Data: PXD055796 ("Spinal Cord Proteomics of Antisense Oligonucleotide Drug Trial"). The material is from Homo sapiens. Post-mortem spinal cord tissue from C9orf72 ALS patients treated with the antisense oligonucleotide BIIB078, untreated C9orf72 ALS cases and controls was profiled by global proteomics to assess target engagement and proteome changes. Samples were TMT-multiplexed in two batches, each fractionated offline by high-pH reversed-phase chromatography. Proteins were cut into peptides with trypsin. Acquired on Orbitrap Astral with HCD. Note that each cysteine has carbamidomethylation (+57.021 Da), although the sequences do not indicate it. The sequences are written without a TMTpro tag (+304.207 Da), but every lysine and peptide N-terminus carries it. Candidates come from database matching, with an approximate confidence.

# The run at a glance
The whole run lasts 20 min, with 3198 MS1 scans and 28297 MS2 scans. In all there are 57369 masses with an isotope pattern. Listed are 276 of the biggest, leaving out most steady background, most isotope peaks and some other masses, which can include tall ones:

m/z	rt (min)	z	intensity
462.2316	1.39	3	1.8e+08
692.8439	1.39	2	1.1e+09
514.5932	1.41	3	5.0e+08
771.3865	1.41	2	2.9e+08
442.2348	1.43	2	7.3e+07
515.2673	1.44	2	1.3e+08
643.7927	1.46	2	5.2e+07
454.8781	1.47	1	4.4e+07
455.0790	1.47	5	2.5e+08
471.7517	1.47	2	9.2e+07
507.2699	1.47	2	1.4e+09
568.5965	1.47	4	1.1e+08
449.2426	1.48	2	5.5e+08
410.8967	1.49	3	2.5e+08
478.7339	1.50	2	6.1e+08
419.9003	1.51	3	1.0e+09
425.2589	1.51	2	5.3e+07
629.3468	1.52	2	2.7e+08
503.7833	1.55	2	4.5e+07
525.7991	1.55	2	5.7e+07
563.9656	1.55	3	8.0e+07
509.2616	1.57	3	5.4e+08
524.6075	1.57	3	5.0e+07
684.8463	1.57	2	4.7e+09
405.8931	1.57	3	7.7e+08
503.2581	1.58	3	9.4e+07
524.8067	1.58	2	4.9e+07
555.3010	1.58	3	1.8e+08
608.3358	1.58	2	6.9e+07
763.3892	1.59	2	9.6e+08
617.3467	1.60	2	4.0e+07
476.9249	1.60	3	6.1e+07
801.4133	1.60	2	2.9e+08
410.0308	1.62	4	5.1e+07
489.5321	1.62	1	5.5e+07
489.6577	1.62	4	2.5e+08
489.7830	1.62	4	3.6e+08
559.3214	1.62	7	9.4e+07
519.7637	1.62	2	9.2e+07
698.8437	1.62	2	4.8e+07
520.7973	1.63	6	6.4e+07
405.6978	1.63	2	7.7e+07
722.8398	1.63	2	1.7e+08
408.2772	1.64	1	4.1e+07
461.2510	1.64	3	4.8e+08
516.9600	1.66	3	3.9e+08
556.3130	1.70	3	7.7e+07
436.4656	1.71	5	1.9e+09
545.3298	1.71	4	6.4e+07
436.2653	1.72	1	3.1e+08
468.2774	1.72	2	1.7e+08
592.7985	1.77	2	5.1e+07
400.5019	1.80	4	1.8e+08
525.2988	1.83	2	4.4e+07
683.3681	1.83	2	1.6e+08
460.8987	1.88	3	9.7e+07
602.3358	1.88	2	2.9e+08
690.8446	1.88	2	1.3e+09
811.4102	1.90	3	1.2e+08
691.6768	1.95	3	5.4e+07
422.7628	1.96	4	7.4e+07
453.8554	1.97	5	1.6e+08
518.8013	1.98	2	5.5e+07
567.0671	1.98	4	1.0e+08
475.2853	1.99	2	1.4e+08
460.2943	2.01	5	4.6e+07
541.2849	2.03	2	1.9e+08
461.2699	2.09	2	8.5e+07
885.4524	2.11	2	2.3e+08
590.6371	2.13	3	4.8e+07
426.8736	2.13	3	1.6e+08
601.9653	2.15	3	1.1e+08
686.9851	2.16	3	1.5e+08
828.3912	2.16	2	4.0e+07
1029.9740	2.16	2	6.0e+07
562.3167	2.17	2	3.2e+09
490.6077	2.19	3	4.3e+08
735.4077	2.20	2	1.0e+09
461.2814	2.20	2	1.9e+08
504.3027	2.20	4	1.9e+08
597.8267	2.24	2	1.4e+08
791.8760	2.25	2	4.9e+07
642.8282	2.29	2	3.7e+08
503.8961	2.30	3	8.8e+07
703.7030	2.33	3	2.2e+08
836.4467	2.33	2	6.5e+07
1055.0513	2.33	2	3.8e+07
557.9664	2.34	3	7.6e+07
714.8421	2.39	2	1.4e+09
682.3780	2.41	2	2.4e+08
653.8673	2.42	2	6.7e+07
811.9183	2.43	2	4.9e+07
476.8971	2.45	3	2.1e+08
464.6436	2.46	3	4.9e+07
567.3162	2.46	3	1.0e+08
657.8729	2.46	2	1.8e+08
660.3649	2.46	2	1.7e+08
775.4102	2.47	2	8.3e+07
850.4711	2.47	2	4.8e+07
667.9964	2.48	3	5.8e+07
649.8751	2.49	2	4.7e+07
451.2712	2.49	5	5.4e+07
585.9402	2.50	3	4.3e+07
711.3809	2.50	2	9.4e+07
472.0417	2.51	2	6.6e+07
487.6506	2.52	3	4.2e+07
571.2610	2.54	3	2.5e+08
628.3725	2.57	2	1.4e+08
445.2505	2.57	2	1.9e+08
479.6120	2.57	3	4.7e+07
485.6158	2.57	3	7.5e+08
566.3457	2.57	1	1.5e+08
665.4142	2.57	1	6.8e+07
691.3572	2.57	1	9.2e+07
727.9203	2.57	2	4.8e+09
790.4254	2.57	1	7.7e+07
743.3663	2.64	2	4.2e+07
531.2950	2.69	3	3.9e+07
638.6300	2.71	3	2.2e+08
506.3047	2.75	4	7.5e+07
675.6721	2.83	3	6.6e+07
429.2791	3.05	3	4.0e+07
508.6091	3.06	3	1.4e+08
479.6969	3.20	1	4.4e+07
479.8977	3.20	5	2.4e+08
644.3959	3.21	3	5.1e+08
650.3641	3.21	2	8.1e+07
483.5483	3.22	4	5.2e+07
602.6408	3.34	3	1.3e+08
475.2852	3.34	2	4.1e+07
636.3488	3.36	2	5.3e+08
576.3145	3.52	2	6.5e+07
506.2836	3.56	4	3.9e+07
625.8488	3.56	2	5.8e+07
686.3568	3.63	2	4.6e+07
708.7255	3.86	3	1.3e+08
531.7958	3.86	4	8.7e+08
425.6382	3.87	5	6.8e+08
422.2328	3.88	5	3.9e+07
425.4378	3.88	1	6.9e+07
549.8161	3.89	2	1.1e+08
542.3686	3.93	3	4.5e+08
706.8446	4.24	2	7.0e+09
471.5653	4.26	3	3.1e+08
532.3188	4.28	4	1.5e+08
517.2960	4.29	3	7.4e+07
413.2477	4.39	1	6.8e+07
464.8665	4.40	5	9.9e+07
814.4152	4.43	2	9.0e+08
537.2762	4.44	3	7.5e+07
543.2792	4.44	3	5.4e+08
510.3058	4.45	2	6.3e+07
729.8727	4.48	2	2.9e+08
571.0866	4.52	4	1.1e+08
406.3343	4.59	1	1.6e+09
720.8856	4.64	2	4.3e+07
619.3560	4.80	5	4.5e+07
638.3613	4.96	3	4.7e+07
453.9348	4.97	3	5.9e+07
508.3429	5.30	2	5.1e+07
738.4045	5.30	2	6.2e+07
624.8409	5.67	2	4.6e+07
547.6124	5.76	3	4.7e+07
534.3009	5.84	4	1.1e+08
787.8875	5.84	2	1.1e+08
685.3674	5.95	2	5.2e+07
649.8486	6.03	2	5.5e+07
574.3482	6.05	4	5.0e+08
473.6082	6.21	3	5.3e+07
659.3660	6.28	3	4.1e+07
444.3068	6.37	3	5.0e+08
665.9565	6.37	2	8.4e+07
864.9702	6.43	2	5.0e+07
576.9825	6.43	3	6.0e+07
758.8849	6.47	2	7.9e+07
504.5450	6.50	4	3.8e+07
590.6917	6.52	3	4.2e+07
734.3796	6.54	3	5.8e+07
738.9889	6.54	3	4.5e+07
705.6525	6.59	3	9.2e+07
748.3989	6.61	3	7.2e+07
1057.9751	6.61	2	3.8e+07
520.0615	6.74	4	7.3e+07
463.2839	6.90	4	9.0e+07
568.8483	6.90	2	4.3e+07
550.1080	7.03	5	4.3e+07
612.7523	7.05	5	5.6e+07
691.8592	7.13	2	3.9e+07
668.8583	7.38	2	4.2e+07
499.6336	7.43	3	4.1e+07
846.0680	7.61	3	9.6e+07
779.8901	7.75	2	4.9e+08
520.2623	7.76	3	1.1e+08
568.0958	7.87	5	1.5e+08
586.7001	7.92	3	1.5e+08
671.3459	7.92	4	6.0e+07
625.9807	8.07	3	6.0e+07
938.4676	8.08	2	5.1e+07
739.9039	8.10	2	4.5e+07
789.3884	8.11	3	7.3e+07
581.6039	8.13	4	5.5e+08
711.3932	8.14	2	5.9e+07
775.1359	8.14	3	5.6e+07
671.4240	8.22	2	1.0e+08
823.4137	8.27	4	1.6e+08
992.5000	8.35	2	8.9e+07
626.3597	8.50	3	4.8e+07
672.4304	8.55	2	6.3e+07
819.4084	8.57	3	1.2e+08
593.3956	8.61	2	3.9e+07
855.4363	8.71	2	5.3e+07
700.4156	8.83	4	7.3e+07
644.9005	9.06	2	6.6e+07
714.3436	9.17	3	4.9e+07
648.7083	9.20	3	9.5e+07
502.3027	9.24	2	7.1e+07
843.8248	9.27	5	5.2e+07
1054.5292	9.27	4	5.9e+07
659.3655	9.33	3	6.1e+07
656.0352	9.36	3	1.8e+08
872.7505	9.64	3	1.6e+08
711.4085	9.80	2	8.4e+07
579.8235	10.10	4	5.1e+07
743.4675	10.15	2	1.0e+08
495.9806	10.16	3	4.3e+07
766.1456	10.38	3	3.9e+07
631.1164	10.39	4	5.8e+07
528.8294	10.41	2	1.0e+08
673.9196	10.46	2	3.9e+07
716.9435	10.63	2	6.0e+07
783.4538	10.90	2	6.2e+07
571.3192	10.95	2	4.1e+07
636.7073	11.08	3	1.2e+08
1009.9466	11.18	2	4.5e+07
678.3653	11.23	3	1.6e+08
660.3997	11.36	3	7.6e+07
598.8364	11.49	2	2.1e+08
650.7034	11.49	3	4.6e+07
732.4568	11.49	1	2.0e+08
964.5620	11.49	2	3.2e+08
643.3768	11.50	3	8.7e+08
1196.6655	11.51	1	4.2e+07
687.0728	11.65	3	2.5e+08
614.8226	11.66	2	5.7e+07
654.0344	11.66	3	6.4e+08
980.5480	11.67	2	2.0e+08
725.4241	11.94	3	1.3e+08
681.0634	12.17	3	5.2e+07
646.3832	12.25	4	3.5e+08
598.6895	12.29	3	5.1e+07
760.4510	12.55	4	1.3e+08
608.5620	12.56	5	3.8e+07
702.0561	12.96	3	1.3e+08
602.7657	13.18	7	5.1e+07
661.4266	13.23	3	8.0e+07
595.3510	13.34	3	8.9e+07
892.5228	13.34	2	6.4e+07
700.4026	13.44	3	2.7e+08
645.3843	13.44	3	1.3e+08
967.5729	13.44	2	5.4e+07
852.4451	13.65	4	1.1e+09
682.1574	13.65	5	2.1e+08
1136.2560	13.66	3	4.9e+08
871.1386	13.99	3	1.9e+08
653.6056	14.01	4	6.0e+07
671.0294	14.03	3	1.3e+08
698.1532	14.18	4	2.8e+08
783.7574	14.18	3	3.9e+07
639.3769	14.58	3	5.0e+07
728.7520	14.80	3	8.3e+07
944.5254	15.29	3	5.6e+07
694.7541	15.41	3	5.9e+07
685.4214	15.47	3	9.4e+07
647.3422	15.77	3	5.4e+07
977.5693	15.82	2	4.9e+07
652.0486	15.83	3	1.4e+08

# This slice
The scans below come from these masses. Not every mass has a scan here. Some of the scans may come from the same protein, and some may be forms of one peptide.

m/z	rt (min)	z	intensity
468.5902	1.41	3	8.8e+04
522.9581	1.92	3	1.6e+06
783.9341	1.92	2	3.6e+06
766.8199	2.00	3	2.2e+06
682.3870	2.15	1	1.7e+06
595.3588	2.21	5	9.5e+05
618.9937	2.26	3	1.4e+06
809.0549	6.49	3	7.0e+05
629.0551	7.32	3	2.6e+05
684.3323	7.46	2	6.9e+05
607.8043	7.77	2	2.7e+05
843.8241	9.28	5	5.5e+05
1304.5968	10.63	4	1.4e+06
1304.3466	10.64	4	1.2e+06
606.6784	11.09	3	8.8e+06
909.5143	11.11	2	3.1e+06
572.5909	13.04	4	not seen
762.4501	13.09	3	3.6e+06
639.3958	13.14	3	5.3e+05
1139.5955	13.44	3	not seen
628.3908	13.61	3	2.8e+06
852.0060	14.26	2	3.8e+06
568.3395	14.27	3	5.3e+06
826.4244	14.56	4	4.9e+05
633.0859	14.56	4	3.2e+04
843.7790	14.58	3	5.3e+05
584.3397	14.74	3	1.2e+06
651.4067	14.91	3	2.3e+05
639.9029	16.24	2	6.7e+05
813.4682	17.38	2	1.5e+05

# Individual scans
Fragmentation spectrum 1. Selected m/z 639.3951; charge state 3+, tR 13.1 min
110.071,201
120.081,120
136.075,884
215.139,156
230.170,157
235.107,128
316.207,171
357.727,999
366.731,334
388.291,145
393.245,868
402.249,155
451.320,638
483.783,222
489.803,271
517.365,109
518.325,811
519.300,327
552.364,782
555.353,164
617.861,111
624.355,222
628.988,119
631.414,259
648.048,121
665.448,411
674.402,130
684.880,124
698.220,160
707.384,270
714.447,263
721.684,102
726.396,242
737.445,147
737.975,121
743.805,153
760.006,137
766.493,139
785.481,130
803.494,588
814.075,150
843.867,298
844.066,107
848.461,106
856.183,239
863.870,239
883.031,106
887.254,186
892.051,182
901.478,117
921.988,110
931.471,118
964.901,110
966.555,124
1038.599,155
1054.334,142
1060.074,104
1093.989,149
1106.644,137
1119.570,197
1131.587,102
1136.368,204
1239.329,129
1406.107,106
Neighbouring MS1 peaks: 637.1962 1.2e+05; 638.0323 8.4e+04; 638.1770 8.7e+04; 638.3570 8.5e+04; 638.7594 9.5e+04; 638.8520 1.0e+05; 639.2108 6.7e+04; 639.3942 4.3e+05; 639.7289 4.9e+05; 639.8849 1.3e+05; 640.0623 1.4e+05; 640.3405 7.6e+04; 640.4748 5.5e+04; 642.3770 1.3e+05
Suggested sequence: AAAITAYALTLTK (confidence 99%)
From: Complement C4-B (C4B, P0C0L5) (or a close relative)
Fragment assignments: y1 at 451.320; y2 at 552.364; y3 at 665.448; y4 at 766.493; b3 at 518.325; b4 at 631.414; b6 at 803.494; b7 at 966.555; b5-H2O at 714.447; b6-H2O at 785.481; immonium Y at 136.075

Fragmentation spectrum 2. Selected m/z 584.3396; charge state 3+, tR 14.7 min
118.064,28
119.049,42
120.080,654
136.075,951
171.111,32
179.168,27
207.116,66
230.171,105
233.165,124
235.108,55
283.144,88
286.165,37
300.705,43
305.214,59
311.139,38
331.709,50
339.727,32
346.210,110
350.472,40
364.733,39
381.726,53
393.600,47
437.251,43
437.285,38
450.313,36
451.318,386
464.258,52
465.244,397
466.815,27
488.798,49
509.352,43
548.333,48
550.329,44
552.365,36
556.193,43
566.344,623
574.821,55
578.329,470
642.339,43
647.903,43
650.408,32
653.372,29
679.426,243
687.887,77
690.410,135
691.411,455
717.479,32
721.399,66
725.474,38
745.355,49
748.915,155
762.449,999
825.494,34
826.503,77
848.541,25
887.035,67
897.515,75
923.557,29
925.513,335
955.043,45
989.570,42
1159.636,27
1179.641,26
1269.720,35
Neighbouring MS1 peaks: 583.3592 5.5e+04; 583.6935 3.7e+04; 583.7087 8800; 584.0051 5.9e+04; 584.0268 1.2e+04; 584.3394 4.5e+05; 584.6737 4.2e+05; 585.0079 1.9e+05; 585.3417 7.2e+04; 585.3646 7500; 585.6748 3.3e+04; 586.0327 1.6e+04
Suggested sequence: CLLAYFLDK (confidence 99%)
From: 6-phosphofructo-2-kinase/fructose-2,6-bisphosphatase 3 (PFKFB3, Q16875) (or a close relative)
Fragment assignments: y1 at 451.318; y2 at 566.344; y3 at 679.426; y4 at 826.503; y5 at 989.570; b1 at 465.244; b2 at 578.329; b3 at 691.411; b4 at 762.449; b5 at 925.513; y2-H2O at 548.333; y3-NH3 2+ at 331.709; y8-NH3 at 1269.720; a1 at 437.251; a2 at 550.329; a5 at 897.515; internal AY at 235.108; internal YF-CO at 283.144; internal YF at 311.139; immonium F at 120.080; immonium Y at 136.075; tag ion at 305.214

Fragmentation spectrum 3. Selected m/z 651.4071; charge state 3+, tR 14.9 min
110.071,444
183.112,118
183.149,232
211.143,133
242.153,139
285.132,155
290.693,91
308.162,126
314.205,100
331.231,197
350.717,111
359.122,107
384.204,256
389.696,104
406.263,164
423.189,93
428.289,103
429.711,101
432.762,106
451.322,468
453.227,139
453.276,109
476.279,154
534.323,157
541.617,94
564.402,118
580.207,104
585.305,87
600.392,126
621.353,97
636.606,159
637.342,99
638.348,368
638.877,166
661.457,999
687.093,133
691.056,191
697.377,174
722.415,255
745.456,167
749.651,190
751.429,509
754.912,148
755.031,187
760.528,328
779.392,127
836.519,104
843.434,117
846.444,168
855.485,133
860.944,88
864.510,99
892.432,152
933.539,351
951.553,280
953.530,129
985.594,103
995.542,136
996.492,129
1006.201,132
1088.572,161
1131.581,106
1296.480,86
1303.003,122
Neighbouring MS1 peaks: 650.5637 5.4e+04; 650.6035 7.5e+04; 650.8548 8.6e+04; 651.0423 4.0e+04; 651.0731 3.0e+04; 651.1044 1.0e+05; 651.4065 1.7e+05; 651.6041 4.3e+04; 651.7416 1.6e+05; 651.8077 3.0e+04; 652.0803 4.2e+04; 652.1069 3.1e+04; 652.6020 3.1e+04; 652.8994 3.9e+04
Suggested sequence: DFALLSLQVPLK (confidence 99%)
From: Complement C4-B (C4B, P0C0L5) (or a close relative)
Fragment assignments: y1 at 451.322; y2 at 564.402; y3 at 661.457; y3 2+ at 331.231; y4 at 760.528; b3 at 638.348; b4 at 751.429; b5 at 864.510; b6 at 951.553; b6-H2O at 933.539; a5 at 836.519; internal LLS at 314.205

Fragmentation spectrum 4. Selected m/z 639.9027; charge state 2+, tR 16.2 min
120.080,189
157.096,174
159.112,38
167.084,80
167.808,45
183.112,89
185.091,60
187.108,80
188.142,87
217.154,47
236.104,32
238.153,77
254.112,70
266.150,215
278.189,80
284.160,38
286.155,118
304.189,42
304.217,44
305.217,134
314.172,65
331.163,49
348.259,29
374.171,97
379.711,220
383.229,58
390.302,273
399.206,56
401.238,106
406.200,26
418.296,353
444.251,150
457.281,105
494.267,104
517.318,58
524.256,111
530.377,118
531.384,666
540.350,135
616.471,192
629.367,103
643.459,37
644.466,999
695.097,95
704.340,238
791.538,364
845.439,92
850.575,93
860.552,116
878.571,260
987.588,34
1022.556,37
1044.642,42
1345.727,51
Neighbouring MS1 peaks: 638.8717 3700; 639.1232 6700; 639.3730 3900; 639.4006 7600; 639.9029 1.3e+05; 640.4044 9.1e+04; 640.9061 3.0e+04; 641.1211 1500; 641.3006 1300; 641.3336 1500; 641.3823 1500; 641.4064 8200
Suggested sequence: LLLFSPSVV (confidence 99%)
From: Complement C4-B (C4B, P0C0L5) (or a close relative)
Fragment assignments: y2 at 217.154; y3 at 304.189; y4 at 401.238; b1 at 418.296; b2 at 531.384; b3 at 644.466; b4 at 791.538; b5 at 878.571; y4-H2O at 383.229; b5-H2O at 860.552; b7-H2O at 1044.642; a1 at 390.302; a3 at 616.471; a5 at 850.575; internal SP-CO at 157.096; internal SV-CO at 159.112; internal SP at 185.091; internal SV at 187.108; internal PSV-H2O at 266.150; internal PSV at 284.160; immonium F at 120.080; tag ion at 305.217

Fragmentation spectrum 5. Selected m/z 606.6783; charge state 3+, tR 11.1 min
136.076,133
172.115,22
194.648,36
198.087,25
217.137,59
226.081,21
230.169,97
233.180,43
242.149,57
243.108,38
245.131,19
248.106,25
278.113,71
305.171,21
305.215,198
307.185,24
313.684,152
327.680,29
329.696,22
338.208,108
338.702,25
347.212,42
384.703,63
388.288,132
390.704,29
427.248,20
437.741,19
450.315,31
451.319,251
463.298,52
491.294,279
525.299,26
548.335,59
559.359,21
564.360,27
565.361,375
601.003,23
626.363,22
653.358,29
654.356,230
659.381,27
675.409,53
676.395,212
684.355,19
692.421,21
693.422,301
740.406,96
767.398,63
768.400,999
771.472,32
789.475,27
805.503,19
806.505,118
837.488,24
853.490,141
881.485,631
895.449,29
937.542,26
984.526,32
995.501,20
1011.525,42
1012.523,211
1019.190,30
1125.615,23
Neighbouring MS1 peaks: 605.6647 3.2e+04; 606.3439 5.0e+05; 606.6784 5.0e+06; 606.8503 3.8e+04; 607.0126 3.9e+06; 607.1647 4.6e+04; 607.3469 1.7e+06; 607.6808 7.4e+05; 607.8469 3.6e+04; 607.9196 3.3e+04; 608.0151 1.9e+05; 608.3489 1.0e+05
Suggested sequence: WYNLMIQNK (confidence 99%)
From: Succinate-semialdehyde dehydrogenase, mitochondrial (ALDH5A1, P51649)
Fragment assignments: y1 at 451.319; y2 at 565.361; y3 at 693.422; y3 2+ at 347.212; y4 at 806.505; y5 at 937.542; b1 at 491.294; b2 at 654.356; b3 at 768.400; b4 at 881.485; b5 at 1012.523; b6 at 1125.615; y2-NH3 at 548.335; y3-H2O at 675.409; y3-NH3 at 676.395; y3-NH3 2+ at 338.702; y4-NH3 at 789.475; b5-NH3 at 995.501; a1 at 463.298; a2 at 626.363; a3 at 740.406; a4 at 853.490; a5 at 984.526; precursor-NH3 3+ at 601.003; internal LM-CO at 217.137; internal IQ at 242.149; internal QN at 243.108; internal LM at 245.131; internal YN at 278.113; immonium Y at 136.076; tag ion at 305.215

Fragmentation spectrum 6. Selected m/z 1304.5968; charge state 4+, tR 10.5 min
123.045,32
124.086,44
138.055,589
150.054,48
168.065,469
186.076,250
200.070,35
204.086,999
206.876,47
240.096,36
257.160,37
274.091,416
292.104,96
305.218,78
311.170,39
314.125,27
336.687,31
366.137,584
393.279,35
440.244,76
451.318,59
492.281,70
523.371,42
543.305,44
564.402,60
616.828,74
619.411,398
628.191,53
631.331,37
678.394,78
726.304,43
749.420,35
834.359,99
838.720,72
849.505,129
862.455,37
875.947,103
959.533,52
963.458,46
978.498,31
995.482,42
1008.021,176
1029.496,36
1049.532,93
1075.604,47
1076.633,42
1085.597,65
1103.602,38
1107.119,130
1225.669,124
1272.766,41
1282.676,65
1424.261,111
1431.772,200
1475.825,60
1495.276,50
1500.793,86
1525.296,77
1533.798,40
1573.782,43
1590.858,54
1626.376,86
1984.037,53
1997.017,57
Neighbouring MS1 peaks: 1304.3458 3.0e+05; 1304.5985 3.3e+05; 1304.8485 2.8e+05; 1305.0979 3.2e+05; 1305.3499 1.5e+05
Suggested sequence: no confident match

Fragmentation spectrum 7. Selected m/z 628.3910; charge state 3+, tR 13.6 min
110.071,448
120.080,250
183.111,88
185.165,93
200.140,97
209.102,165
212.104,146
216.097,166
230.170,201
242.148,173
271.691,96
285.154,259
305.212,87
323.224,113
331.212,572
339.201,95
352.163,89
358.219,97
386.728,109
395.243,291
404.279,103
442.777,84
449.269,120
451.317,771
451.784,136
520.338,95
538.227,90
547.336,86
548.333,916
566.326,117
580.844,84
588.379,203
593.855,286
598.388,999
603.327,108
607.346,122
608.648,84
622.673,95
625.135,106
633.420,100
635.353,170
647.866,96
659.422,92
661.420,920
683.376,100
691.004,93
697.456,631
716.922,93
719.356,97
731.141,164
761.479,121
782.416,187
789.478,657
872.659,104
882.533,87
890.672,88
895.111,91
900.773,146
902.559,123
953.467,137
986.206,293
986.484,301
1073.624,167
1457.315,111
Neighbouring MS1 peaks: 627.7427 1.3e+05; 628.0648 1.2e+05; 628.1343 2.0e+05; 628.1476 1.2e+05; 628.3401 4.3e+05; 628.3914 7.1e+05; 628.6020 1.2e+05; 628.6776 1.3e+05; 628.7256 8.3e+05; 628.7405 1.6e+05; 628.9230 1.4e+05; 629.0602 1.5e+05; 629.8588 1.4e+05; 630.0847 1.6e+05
Suggested sequence: SGVLQLGNIVFK (confidence 99%)
From: Myosin-9 (MYH9, P35579)
Fragment assignments: y1 at 451.317; y2 at 598.388; y3 at 697.456; b2 at 449.269; b3 at 548.333; b4 at 661.420; b5 at 789.478; b6 at 902.559; b8 at 1073.624; a3 at 520.338; a5 at 761.479; internal LQ at 242.148; internal LGN at 285.154; immonium F at 120.080; tag ion at 305.212

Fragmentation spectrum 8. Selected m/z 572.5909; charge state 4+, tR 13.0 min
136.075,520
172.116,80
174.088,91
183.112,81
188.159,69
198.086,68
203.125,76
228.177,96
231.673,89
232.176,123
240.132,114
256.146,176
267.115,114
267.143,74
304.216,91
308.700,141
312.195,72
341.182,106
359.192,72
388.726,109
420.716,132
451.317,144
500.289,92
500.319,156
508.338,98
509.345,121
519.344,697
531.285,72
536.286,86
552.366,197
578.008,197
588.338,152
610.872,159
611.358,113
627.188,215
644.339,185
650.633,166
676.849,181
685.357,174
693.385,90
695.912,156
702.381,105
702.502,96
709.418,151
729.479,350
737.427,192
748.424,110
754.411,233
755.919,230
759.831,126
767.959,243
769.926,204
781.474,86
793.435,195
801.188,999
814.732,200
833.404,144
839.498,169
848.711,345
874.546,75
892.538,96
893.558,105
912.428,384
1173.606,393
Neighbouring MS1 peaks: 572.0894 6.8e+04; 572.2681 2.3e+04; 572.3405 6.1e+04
Suggested sequence: TIPLYNLTGLSVSNGK via the M+2 peak (confidence 90%)
From: Unconventional myosin-Id (MYO1D, O94832)
Fragment assignments: y1 at 451.317; y2 at 508.338; y4 at 709.418; b2 at 519.344; b4 at 729.479; b5 at 892.538; y12-H2O 2+ at 769.926; internal TGLS at 359.192; internal PLYNLT at 702.381; immonium Y at 136.075; y2 iso1 at 509.345

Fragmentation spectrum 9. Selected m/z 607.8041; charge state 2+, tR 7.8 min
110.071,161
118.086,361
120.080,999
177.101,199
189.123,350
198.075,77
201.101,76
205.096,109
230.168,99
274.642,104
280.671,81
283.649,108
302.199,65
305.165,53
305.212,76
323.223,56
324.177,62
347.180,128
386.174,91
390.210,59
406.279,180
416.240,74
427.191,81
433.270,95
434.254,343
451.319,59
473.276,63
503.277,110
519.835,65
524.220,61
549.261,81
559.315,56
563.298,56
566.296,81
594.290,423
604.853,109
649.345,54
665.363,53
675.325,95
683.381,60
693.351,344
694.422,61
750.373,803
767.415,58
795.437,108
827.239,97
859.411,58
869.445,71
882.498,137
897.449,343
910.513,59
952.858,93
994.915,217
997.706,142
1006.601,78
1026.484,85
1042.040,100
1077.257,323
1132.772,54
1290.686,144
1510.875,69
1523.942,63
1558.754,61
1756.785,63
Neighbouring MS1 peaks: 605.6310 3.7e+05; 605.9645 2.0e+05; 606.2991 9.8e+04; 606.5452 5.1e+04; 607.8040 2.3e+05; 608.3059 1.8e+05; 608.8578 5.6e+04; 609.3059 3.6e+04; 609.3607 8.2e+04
Suggested sequence: ECVGFEAV (confidence 99%)
From: Complement C4-B (C4B, P0C0L5) (or a close relative)
Fragment assignments: y1 at 118.086; y2 at 189.123; b1 at 434.254; b2 at 594.290; b3 at 693.351; b4 at 750.373; b5 at 897.449; b6 at 1026.484; a2 at 566.296; a3 at 665.363; a5 at 869.445; internal GF-CO at 177.101; internal GF at 205.096; immonium F at 120.080; tag ion at 305.212

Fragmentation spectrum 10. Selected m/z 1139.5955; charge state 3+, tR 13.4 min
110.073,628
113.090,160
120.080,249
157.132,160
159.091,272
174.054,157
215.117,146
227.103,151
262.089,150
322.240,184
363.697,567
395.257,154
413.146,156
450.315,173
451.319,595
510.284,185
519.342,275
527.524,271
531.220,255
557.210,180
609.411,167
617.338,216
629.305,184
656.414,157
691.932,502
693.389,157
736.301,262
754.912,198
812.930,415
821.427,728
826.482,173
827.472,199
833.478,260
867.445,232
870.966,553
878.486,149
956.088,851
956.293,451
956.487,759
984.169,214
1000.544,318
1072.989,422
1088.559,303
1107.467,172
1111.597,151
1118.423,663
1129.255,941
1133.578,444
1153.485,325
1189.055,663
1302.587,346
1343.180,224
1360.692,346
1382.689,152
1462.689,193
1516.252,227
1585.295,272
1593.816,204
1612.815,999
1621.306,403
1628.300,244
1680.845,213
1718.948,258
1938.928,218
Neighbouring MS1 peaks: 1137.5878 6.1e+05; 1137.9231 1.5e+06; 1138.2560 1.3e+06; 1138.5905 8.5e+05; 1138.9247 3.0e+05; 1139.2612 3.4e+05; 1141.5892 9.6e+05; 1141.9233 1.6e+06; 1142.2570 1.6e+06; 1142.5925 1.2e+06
Suggested sequence: unassigned

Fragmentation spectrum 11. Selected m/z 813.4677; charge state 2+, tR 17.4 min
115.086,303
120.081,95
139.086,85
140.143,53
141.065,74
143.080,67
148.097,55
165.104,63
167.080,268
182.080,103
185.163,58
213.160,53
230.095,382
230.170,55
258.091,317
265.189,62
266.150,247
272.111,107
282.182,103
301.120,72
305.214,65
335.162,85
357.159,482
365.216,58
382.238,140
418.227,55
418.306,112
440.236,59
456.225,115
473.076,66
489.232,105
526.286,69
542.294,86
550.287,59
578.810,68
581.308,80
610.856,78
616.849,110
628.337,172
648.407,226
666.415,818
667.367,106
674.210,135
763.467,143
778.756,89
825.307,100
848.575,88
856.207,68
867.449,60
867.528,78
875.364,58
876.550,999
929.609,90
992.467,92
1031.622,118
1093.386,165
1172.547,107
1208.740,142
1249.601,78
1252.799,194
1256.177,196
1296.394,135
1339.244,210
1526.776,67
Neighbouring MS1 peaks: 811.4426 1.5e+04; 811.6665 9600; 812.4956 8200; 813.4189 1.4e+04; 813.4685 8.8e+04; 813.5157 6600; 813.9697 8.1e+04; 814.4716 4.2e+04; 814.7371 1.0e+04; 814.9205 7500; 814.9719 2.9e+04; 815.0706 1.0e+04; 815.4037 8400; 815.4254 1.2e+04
Suggested sequence: LTFPLPCVVLY (confidence 99%)
From: DCC-interacting protein 13-alpha (APPL1, Q9UKG1)
Fragment assignments: y1 at 182.080; b3 at 666.415; b4 at 763.467; b5 at 876.550; b3-H2O at 648.407; internal PCV at 357.159; internal PCVV at 456.225; immonium F at 120.081; tag ion at 305.214

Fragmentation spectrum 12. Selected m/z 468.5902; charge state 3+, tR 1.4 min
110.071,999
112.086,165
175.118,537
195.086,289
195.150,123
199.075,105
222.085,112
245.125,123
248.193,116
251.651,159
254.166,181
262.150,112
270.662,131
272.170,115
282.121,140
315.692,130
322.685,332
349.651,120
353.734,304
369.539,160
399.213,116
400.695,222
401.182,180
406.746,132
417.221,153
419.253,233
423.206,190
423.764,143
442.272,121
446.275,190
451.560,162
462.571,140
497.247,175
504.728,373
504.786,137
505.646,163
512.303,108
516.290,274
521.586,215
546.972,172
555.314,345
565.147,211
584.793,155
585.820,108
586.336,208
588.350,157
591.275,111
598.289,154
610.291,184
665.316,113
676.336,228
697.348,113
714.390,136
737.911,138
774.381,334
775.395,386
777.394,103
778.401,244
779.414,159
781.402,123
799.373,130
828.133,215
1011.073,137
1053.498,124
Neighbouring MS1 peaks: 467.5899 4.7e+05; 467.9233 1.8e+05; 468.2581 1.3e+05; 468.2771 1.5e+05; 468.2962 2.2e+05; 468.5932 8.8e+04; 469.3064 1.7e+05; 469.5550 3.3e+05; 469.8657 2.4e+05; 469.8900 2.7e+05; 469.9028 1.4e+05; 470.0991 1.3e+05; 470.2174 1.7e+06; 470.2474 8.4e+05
Suggested sequence: unknown

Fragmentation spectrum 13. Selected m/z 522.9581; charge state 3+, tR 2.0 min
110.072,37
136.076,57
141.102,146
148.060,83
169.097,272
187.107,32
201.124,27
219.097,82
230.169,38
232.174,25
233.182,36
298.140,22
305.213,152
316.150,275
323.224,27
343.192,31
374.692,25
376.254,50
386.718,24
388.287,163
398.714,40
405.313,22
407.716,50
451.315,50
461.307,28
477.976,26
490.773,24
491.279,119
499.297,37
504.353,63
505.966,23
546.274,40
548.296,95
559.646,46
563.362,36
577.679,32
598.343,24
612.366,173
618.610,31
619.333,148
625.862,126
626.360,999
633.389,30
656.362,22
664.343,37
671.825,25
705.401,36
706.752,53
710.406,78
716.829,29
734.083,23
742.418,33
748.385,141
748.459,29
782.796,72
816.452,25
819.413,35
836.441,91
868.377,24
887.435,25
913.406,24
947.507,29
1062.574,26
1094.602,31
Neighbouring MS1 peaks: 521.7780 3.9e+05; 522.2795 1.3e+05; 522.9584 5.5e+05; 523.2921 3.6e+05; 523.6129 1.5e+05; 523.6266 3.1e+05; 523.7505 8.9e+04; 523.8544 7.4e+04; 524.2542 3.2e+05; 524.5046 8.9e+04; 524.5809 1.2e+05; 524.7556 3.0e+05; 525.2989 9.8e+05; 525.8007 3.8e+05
Suggested sequence: ADGAEAKPAE (confidence 99%)
From: Myosin-9 (MYH9, P35579)
Fragment assignments: y1 at 148.060; y2 at 219.097; y3 at 316.150; y4 at 748.459; b1 at 376.254; b2 at 491.279; b3 at 548.296; b4 at 619.333; b5 at 748.385; b6 at 819.413; b7 2+ at 626.360; b9 2+ at 710.406; y3-H2O at 298.140; internal PA-CO at 141.102; internal PA at 169.097; internal EAK at 633.389; tag ion at 305.213

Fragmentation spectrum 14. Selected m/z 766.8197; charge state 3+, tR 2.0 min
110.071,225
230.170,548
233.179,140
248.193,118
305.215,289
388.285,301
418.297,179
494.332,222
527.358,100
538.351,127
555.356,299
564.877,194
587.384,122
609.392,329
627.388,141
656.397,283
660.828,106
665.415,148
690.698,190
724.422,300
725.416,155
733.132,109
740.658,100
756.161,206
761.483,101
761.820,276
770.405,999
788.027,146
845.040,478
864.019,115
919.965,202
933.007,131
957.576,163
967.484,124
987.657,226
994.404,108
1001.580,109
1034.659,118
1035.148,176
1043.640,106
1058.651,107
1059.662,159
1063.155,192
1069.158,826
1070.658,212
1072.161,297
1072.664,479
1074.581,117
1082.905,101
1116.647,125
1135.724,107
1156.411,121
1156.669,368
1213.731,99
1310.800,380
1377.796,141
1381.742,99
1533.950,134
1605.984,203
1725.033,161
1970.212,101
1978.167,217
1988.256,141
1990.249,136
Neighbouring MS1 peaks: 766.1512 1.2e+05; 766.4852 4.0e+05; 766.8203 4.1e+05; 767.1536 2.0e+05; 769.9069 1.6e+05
Suggested sequence: LHKPGKDASK via the M+1 peak (confidence 99%)
From: Myelin protein P0 (MPZ, P25189)
Fragment assignments: y2 at 538.351; y3 at 609.392; y4 at 724.422; y6 at 1213.731; y7 at 1310.800; y9 3+ at 627.388; b1 at 418.297; b2 at 555.356; b3 at 987.657; b3 2+ at 494.332; b7 2+ at 845.040; a2 at 527.358; internal KPG at 587.384; immonium H at 110.071; tag ion at 305.215

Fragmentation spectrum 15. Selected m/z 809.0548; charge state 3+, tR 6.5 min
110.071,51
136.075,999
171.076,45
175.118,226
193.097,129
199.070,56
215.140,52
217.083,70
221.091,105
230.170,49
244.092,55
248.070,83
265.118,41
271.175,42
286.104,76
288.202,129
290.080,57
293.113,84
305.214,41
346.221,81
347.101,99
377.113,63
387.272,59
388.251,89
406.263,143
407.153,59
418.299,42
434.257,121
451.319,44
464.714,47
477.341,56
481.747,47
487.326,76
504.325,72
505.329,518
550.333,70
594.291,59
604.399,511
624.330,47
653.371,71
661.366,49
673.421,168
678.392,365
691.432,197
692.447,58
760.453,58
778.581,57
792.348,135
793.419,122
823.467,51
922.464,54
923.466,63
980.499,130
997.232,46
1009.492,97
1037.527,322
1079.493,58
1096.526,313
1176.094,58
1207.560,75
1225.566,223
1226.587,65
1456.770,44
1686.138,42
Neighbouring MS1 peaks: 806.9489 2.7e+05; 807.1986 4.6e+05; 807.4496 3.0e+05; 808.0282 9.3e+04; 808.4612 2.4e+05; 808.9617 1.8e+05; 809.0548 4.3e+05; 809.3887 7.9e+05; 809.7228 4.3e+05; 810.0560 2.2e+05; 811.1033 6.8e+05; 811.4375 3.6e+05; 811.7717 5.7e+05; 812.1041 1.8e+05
Suggested sequence: TVVSCEGYESSEDQYVLR (confidence 99%)
From: Store-operated calcium entry-associated regulatory factor (SARAF, Q96BY9)
Fragment assignments: y1 at 175.118; y2 at 288.202; y3 at 387.272; y4 at 550.333; y5 at 678.392; y6 at 793.419; y7 at 922.464; y8 at 1009.492; y9 at 1096.526; y10 at 1225.566; b1 at 406.263; b2 at 505.329; b3 at 604.399; b4 at 691.432; b6 at 980.499; b7 at 1037.527; y2-NH3 at 271.175; y5-NH3 at 661.366; y9-NH3 at 1079.493; y10-H2O at 1207.560; b2-H2O at 487.326; b4-H2O at 673.421; a2 at 477.341; internal GY-CO at 193.097; internal ES-H2O at 199.070; internal ES at 217.083; internal GY at 221.091; internal DQ at 244.092; internal SC at 248.070; internal YE-CO at 265.118; internal CE at 290.080; internal YE at 293.113; internal CEG at 347.101; internal SCE at 377.113; internal DQY at 407.153; immonium Y at 136.075; tag ion at 305.214; y7 iso1 at 923.466

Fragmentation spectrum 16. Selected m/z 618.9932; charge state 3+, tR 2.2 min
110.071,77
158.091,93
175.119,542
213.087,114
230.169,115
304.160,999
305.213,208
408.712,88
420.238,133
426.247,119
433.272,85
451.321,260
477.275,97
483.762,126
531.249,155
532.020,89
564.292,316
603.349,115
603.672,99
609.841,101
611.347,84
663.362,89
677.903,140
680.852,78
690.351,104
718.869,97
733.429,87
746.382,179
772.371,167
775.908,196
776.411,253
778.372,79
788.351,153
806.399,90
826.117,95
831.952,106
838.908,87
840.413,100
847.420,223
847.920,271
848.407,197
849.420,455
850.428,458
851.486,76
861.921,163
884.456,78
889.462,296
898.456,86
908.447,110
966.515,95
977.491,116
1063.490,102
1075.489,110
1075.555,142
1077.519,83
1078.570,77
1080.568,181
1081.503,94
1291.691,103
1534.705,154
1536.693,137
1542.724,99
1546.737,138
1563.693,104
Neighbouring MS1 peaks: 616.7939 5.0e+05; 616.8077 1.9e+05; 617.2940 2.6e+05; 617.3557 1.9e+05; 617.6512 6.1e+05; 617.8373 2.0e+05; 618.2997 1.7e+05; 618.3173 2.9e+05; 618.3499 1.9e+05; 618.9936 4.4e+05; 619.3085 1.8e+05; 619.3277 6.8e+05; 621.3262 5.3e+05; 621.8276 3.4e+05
Suggested sequence: DGSPLDDKDER (confidence 99%)
From: Roundabout homolog 1 (ROBO1, Q9Y6N7)
Fragment assignments: y1 at 175.119; y2 at 304.160; y4 at 851.486; y4 2+ at 426.247; y5 at 966.515; y5 2+ at 483.762; y8 at 1291.691; b1 at 420.238; b3 at 564.292; b6 at 889.462; b9 2+ at 776.411; y1-NH3 at 158.091; y9-H2O 2+ at 680.852; internal DDK at 663.362; tag ion at 305.213

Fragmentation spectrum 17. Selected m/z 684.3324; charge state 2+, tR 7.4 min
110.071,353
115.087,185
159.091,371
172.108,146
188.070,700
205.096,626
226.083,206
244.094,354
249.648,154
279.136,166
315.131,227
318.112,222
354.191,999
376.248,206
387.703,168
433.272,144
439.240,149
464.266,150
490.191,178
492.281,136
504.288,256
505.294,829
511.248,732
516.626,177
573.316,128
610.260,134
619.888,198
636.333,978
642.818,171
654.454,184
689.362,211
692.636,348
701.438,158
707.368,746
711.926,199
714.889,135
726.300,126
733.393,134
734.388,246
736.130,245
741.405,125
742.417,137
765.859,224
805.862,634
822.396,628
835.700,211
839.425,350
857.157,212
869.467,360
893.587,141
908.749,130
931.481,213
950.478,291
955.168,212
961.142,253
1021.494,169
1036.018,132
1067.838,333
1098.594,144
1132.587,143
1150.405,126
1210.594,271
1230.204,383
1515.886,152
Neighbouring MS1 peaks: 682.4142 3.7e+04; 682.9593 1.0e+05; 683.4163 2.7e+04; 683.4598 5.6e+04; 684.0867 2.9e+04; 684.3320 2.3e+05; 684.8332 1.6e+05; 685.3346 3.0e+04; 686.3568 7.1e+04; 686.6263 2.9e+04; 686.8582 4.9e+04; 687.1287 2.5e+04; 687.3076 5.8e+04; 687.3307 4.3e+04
Suggested sequence: AEMADQAAAW (confidence 99%)
From: Complement C4-B (C4B, P0C0L5)
Fragment assignments: y1 at 205.096; b1 at 376.248; b2 at 505.294; b3 at 636.333; b4 at 707.368; b5 at 822.396; b7 at 1021.494; b4-H2O at 689.362; internal ADQ at 315.131; internal MAD at 318.112; immonium W at 159.091

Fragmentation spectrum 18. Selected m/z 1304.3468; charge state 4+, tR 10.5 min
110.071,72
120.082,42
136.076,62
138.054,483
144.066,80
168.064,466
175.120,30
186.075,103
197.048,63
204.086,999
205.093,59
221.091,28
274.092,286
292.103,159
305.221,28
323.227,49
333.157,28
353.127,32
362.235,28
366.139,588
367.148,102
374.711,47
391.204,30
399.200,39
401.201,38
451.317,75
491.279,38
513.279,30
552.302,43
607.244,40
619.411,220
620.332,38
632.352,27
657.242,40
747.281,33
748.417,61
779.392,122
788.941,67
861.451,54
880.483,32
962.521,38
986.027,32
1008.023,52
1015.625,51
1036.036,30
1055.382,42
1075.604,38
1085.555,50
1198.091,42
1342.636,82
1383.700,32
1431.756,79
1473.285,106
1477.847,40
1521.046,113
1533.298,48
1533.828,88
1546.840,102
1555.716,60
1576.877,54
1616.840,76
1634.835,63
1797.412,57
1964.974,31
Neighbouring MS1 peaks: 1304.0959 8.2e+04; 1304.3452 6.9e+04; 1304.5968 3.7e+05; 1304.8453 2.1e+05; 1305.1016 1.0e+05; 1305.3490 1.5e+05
Suggested sequence: not identified

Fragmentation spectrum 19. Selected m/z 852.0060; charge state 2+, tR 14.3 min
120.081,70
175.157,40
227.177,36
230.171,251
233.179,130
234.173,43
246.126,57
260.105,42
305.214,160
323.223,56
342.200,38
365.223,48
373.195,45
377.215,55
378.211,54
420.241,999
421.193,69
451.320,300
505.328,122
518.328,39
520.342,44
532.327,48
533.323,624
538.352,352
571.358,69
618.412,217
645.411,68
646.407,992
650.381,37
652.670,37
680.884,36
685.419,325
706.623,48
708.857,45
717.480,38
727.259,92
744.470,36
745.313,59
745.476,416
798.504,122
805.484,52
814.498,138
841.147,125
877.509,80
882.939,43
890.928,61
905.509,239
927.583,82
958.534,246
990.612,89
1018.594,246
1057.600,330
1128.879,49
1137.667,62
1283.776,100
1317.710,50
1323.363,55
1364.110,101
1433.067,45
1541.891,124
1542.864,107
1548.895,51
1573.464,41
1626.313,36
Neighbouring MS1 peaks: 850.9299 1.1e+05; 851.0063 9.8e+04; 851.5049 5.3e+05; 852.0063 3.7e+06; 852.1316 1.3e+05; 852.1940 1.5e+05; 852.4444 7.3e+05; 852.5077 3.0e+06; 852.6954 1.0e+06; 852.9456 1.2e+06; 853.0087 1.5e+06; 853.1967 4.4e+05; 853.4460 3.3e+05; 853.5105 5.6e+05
Suggested sequence: DLIVCLFSK (confidence 99%)
From: Unconventional myosin-Id (MYO1D, O94832)
Fragment assignments: y1 at 451.320; y2 at 538.352; y3 at 685.419; y4 at 798.504; y5 at 958.534; y6 at 1057.600; y8 at 1283.776; b1 at 420.241; b2 at 533.323; b3 at 646.407; b4 at 745.476; b5 at 905.509; b6 at 1018.594; y2-H2O at 520.342; a2 at 505.328; a3 at 618.412; a4 at 717.480; a5 at 877.509; internal LI at 227.177; internal VC at 260.105; internal CLF at 421.193; immonium F at 120.081; tag ion at 305.214

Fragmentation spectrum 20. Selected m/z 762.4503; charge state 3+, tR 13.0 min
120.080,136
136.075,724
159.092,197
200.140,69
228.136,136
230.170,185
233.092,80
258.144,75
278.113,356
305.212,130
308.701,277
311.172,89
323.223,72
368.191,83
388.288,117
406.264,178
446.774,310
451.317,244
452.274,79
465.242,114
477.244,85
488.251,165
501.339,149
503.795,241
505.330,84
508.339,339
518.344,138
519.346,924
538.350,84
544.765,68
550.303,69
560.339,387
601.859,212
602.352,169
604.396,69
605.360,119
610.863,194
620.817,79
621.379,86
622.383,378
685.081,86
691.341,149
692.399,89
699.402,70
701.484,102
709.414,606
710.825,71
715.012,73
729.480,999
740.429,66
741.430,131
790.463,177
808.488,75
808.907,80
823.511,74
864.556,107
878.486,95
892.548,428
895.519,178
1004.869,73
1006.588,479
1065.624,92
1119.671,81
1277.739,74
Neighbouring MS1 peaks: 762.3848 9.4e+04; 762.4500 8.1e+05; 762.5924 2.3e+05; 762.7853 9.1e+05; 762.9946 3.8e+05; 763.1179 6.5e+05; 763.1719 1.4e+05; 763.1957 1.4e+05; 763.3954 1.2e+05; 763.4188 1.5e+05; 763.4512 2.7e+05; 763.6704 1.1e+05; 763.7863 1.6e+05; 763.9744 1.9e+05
Suggested sequence: TIPLYNLTGLSVSNGK (confidence 99%)
From: Unconventional myosin-Id (MYO1D, O94832)
Fragment assignments: y1 at 451.317; y2 at 508.339; y3 at 622.383; y4 at 709.414; y5 at 808.488; y6 at 895.519; y8 at 1065.624; b1 at 406.264; b2 at 519.346; b4 at 729.480; b5 at 892.548; b6 at 1006.588; b7 at 1119.671; b9 at 1277.739; y3-NH3 at 605.360; y4-NH3 at 692.399; y5-H2O at 790.463; y6-NH3 at 878.486; b2-H2O at 501.339; a4 at 701.484; internal NL-CO at 200.140; internal NL at 228.136; internal GLS at 258.144; internal YN at 278.113; internal PLYN at 488.251; immonium Y at 136.075; tag ion at 305.212

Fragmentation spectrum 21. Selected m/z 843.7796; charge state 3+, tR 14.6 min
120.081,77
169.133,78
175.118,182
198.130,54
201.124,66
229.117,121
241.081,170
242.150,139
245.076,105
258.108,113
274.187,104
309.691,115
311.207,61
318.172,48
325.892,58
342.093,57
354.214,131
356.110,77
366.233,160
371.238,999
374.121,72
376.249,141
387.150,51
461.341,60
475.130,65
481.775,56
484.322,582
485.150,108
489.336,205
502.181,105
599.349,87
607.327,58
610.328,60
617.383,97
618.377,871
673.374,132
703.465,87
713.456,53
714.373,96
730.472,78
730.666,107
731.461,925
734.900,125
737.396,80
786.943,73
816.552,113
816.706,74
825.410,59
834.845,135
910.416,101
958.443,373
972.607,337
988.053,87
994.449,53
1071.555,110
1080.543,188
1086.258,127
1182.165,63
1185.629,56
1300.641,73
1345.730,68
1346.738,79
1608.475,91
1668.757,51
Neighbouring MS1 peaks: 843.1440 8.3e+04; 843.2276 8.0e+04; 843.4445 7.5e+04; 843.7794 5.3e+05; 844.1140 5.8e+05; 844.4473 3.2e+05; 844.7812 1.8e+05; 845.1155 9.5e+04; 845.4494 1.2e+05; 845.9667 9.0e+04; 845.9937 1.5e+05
Suggested sequence: ALEILQEEDLIDEDDIPVR (confidence 99%)
From: Complement C4-B (C4B, P0C0L5) (or a close relative)
Fragment assignments: y1 at 175.118; y2 at 274.187; y3 at 371.238; y4 at 484.322; y5 at 599.349; y6 at 714.373; y8 at 958.443; b1 at 376.249; b2 at 489.336; b3 at 618.377; b4 at 731.461; b6 at 972.607; y3-NH3 at 354.214; y7-H2O at 825.410; y14-NH3 at 1668.757; b4-H2O at 713.456; a2 at 461.341; a4 at 703.465; internal DL-CO at 201.124; internal DL at 229.117; internal LQ at 242.150; internal ED at 245.076; internal QE at 258.108; internal EED-H2O at 356.110; internal EED at 374.121; internal QEE at 387.150; internal DEDD at 475.130

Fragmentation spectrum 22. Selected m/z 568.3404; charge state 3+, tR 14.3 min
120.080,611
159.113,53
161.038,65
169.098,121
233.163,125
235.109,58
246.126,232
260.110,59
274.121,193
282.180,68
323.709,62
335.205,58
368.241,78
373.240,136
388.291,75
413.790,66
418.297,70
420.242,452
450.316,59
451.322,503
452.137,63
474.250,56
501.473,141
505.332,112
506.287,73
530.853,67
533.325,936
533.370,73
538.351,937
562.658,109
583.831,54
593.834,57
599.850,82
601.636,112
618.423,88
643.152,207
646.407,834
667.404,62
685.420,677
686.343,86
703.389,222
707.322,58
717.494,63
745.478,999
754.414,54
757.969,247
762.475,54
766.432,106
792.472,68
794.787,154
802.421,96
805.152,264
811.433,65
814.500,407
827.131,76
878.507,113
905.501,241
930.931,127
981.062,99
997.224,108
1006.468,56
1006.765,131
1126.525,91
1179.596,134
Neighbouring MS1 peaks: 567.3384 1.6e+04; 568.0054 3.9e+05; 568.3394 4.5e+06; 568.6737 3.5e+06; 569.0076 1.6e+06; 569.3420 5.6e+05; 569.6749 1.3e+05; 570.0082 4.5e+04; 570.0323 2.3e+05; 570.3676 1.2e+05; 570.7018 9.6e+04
The same neutral mass as scan 19, in a different charge state and at about the same time. The peaks in common include that scan's b1, b2, b3, b4, b5, y1, y2 and y3.
Suggested sequence: DLIVCLFSK (confidence 99%)
From: Unconventional myosin-Id (MYO1D, O94832)
Fragment assignments: y1 at 451.322; y2 at 538.351; y3 at 685.420; b1 at 420.242; b2 at 533.325; b3 at 646.407; b4 at 745.478; b5 at 905.501; y3-H2O at 667.404; a2 at 505.332; precursor-NH3 3+ at 562.658; internal FS at 235.109; internal CL-CO at 246.126; internal CL at 274.121; immonium F at 120.080

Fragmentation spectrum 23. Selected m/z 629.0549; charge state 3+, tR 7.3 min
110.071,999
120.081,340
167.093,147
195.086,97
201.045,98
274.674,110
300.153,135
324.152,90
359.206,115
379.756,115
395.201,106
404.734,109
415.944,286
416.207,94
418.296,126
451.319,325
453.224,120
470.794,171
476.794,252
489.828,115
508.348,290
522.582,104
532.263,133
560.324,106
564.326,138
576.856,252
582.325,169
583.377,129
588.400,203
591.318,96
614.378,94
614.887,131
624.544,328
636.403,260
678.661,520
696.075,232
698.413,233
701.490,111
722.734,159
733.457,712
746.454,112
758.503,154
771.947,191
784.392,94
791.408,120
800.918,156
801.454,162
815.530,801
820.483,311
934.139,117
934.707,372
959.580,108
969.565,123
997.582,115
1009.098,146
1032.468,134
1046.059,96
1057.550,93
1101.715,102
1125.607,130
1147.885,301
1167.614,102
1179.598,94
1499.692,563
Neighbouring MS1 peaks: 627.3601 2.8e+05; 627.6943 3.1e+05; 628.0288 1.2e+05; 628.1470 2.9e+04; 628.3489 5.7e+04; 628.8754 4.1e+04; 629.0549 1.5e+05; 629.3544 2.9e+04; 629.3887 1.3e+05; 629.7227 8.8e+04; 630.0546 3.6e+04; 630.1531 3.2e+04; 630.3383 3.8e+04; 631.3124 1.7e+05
Suggested sequence: LLGIGGHLSPQGK (confidence 99%)
From: Cadherin EGF LAG seven-pass G-type receptor 2 (CELSR2, Q9HCU4)
Fragment assignments: y1 at 451.319; y2 at 508.348; y3 at 636.403; y4 at 733.457; y5 at 820.483; y8 2+ at 564.326; b1 at 418.296; b3 at 588.400; b4 at 701.490; b5 at 758.503; b6 at 815.530; b7 2+ at 476.794; b9 2+ at 576.856; internal GHLS at 395.201; immonium H at 110.071

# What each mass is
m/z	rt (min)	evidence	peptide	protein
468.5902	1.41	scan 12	no label	-
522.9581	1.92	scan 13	ADGAEAKPAE	MYH9
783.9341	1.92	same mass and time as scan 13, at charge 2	ADGAEAKPAE	MYH9
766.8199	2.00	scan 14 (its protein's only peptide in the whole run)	LHKPGKDASK via the M+1 peak	MPZ (rests on one peptide)
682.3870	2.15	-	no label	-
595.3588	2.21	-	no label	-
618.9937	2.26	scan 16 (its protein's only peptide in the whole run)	DGSPLDDKDER	ROBO1 (rests on one peptide)
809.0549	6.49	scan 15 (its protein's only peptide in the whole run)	TVVSCEGYESSEDQYVLR	SARAF (rests on one peptide)
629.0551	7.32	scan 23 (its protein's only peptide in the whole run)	LLGIGGHLSPQGK	CELSR2 (rests on one peptide)
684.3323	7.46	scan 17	AEMADQAAAW	C4B
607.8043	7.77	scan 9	ECVGFEAV	C4B (or a close relative)
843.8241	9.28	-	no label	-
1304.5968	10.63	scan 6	no label	-
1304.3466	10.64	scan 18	no label	-
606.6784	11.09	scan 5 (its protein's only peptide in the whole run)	WYNLMIQNK	ALDH5A1 (rests on one peptide)
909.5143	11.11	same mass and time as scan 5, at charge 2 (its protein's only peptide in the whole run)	WYNLMIQNK	ALDH5A1 (rests on one peptide)
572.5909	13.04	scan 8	TIPLYNLTGLSVSNGK via the M+2 peak	MYO1D
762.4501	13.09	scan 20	TIPLYNLTGLSVSNGK	MYO1D
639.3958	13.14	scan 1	AAAITAYALTLTK	C4B (or a close relative)
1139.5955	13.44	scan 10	no label	-
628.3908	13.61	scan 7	SGVLQLGNIVFK	MYH9
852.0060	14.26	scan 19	DLIVCLFSK	MYO1D
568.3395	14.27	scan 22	DLIVCLFSK	MYO1D
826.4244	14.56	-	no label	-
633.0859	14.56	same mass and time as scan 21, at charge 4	ALEILQEEDLIDEDDIPVR	C4B (or a close relative)
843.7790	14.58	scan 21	ALEILQEEDLIDEDDIPVR	C4B (or a close relative)
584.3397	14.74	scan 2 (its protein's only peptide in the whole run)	CLLAYFLDK	PFKFB3 (or a close relative) (rests on one peptide)
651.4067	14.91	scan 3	DFALLSLQVPLK	C4B (or a close relative)
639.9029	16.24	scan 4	LLLFSPSVV	C4B (or a close relative)
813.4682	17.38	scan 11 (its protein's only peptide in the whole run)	LTFPLPCVVLY	APPL1 (rests on one peptide)

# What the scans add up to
- Scans 1, 3, 4, 9, 17 and 21: 6 peptides of Complement C4-B (C4B, P0C0L5). These scans cover residues 23-31, 81-92, 757-775, 1192-1204, 1279-1288 and 1534-1541 of its 1744 residues. 5 of the peptides could also come from a close relative.
- Scans 7 and 13: 2 peptides of Myosin-9 (MYH9, P35579). These scans cover residues 344-355 and 1951-1960 of its 1960 residues.
- Scans 8, 19, 20 and 22: 2 peptides of Unconventional myosin-Id (MYO1D, O94832). These scans cover residues 898-913 and 926-934 of its 1006 residues.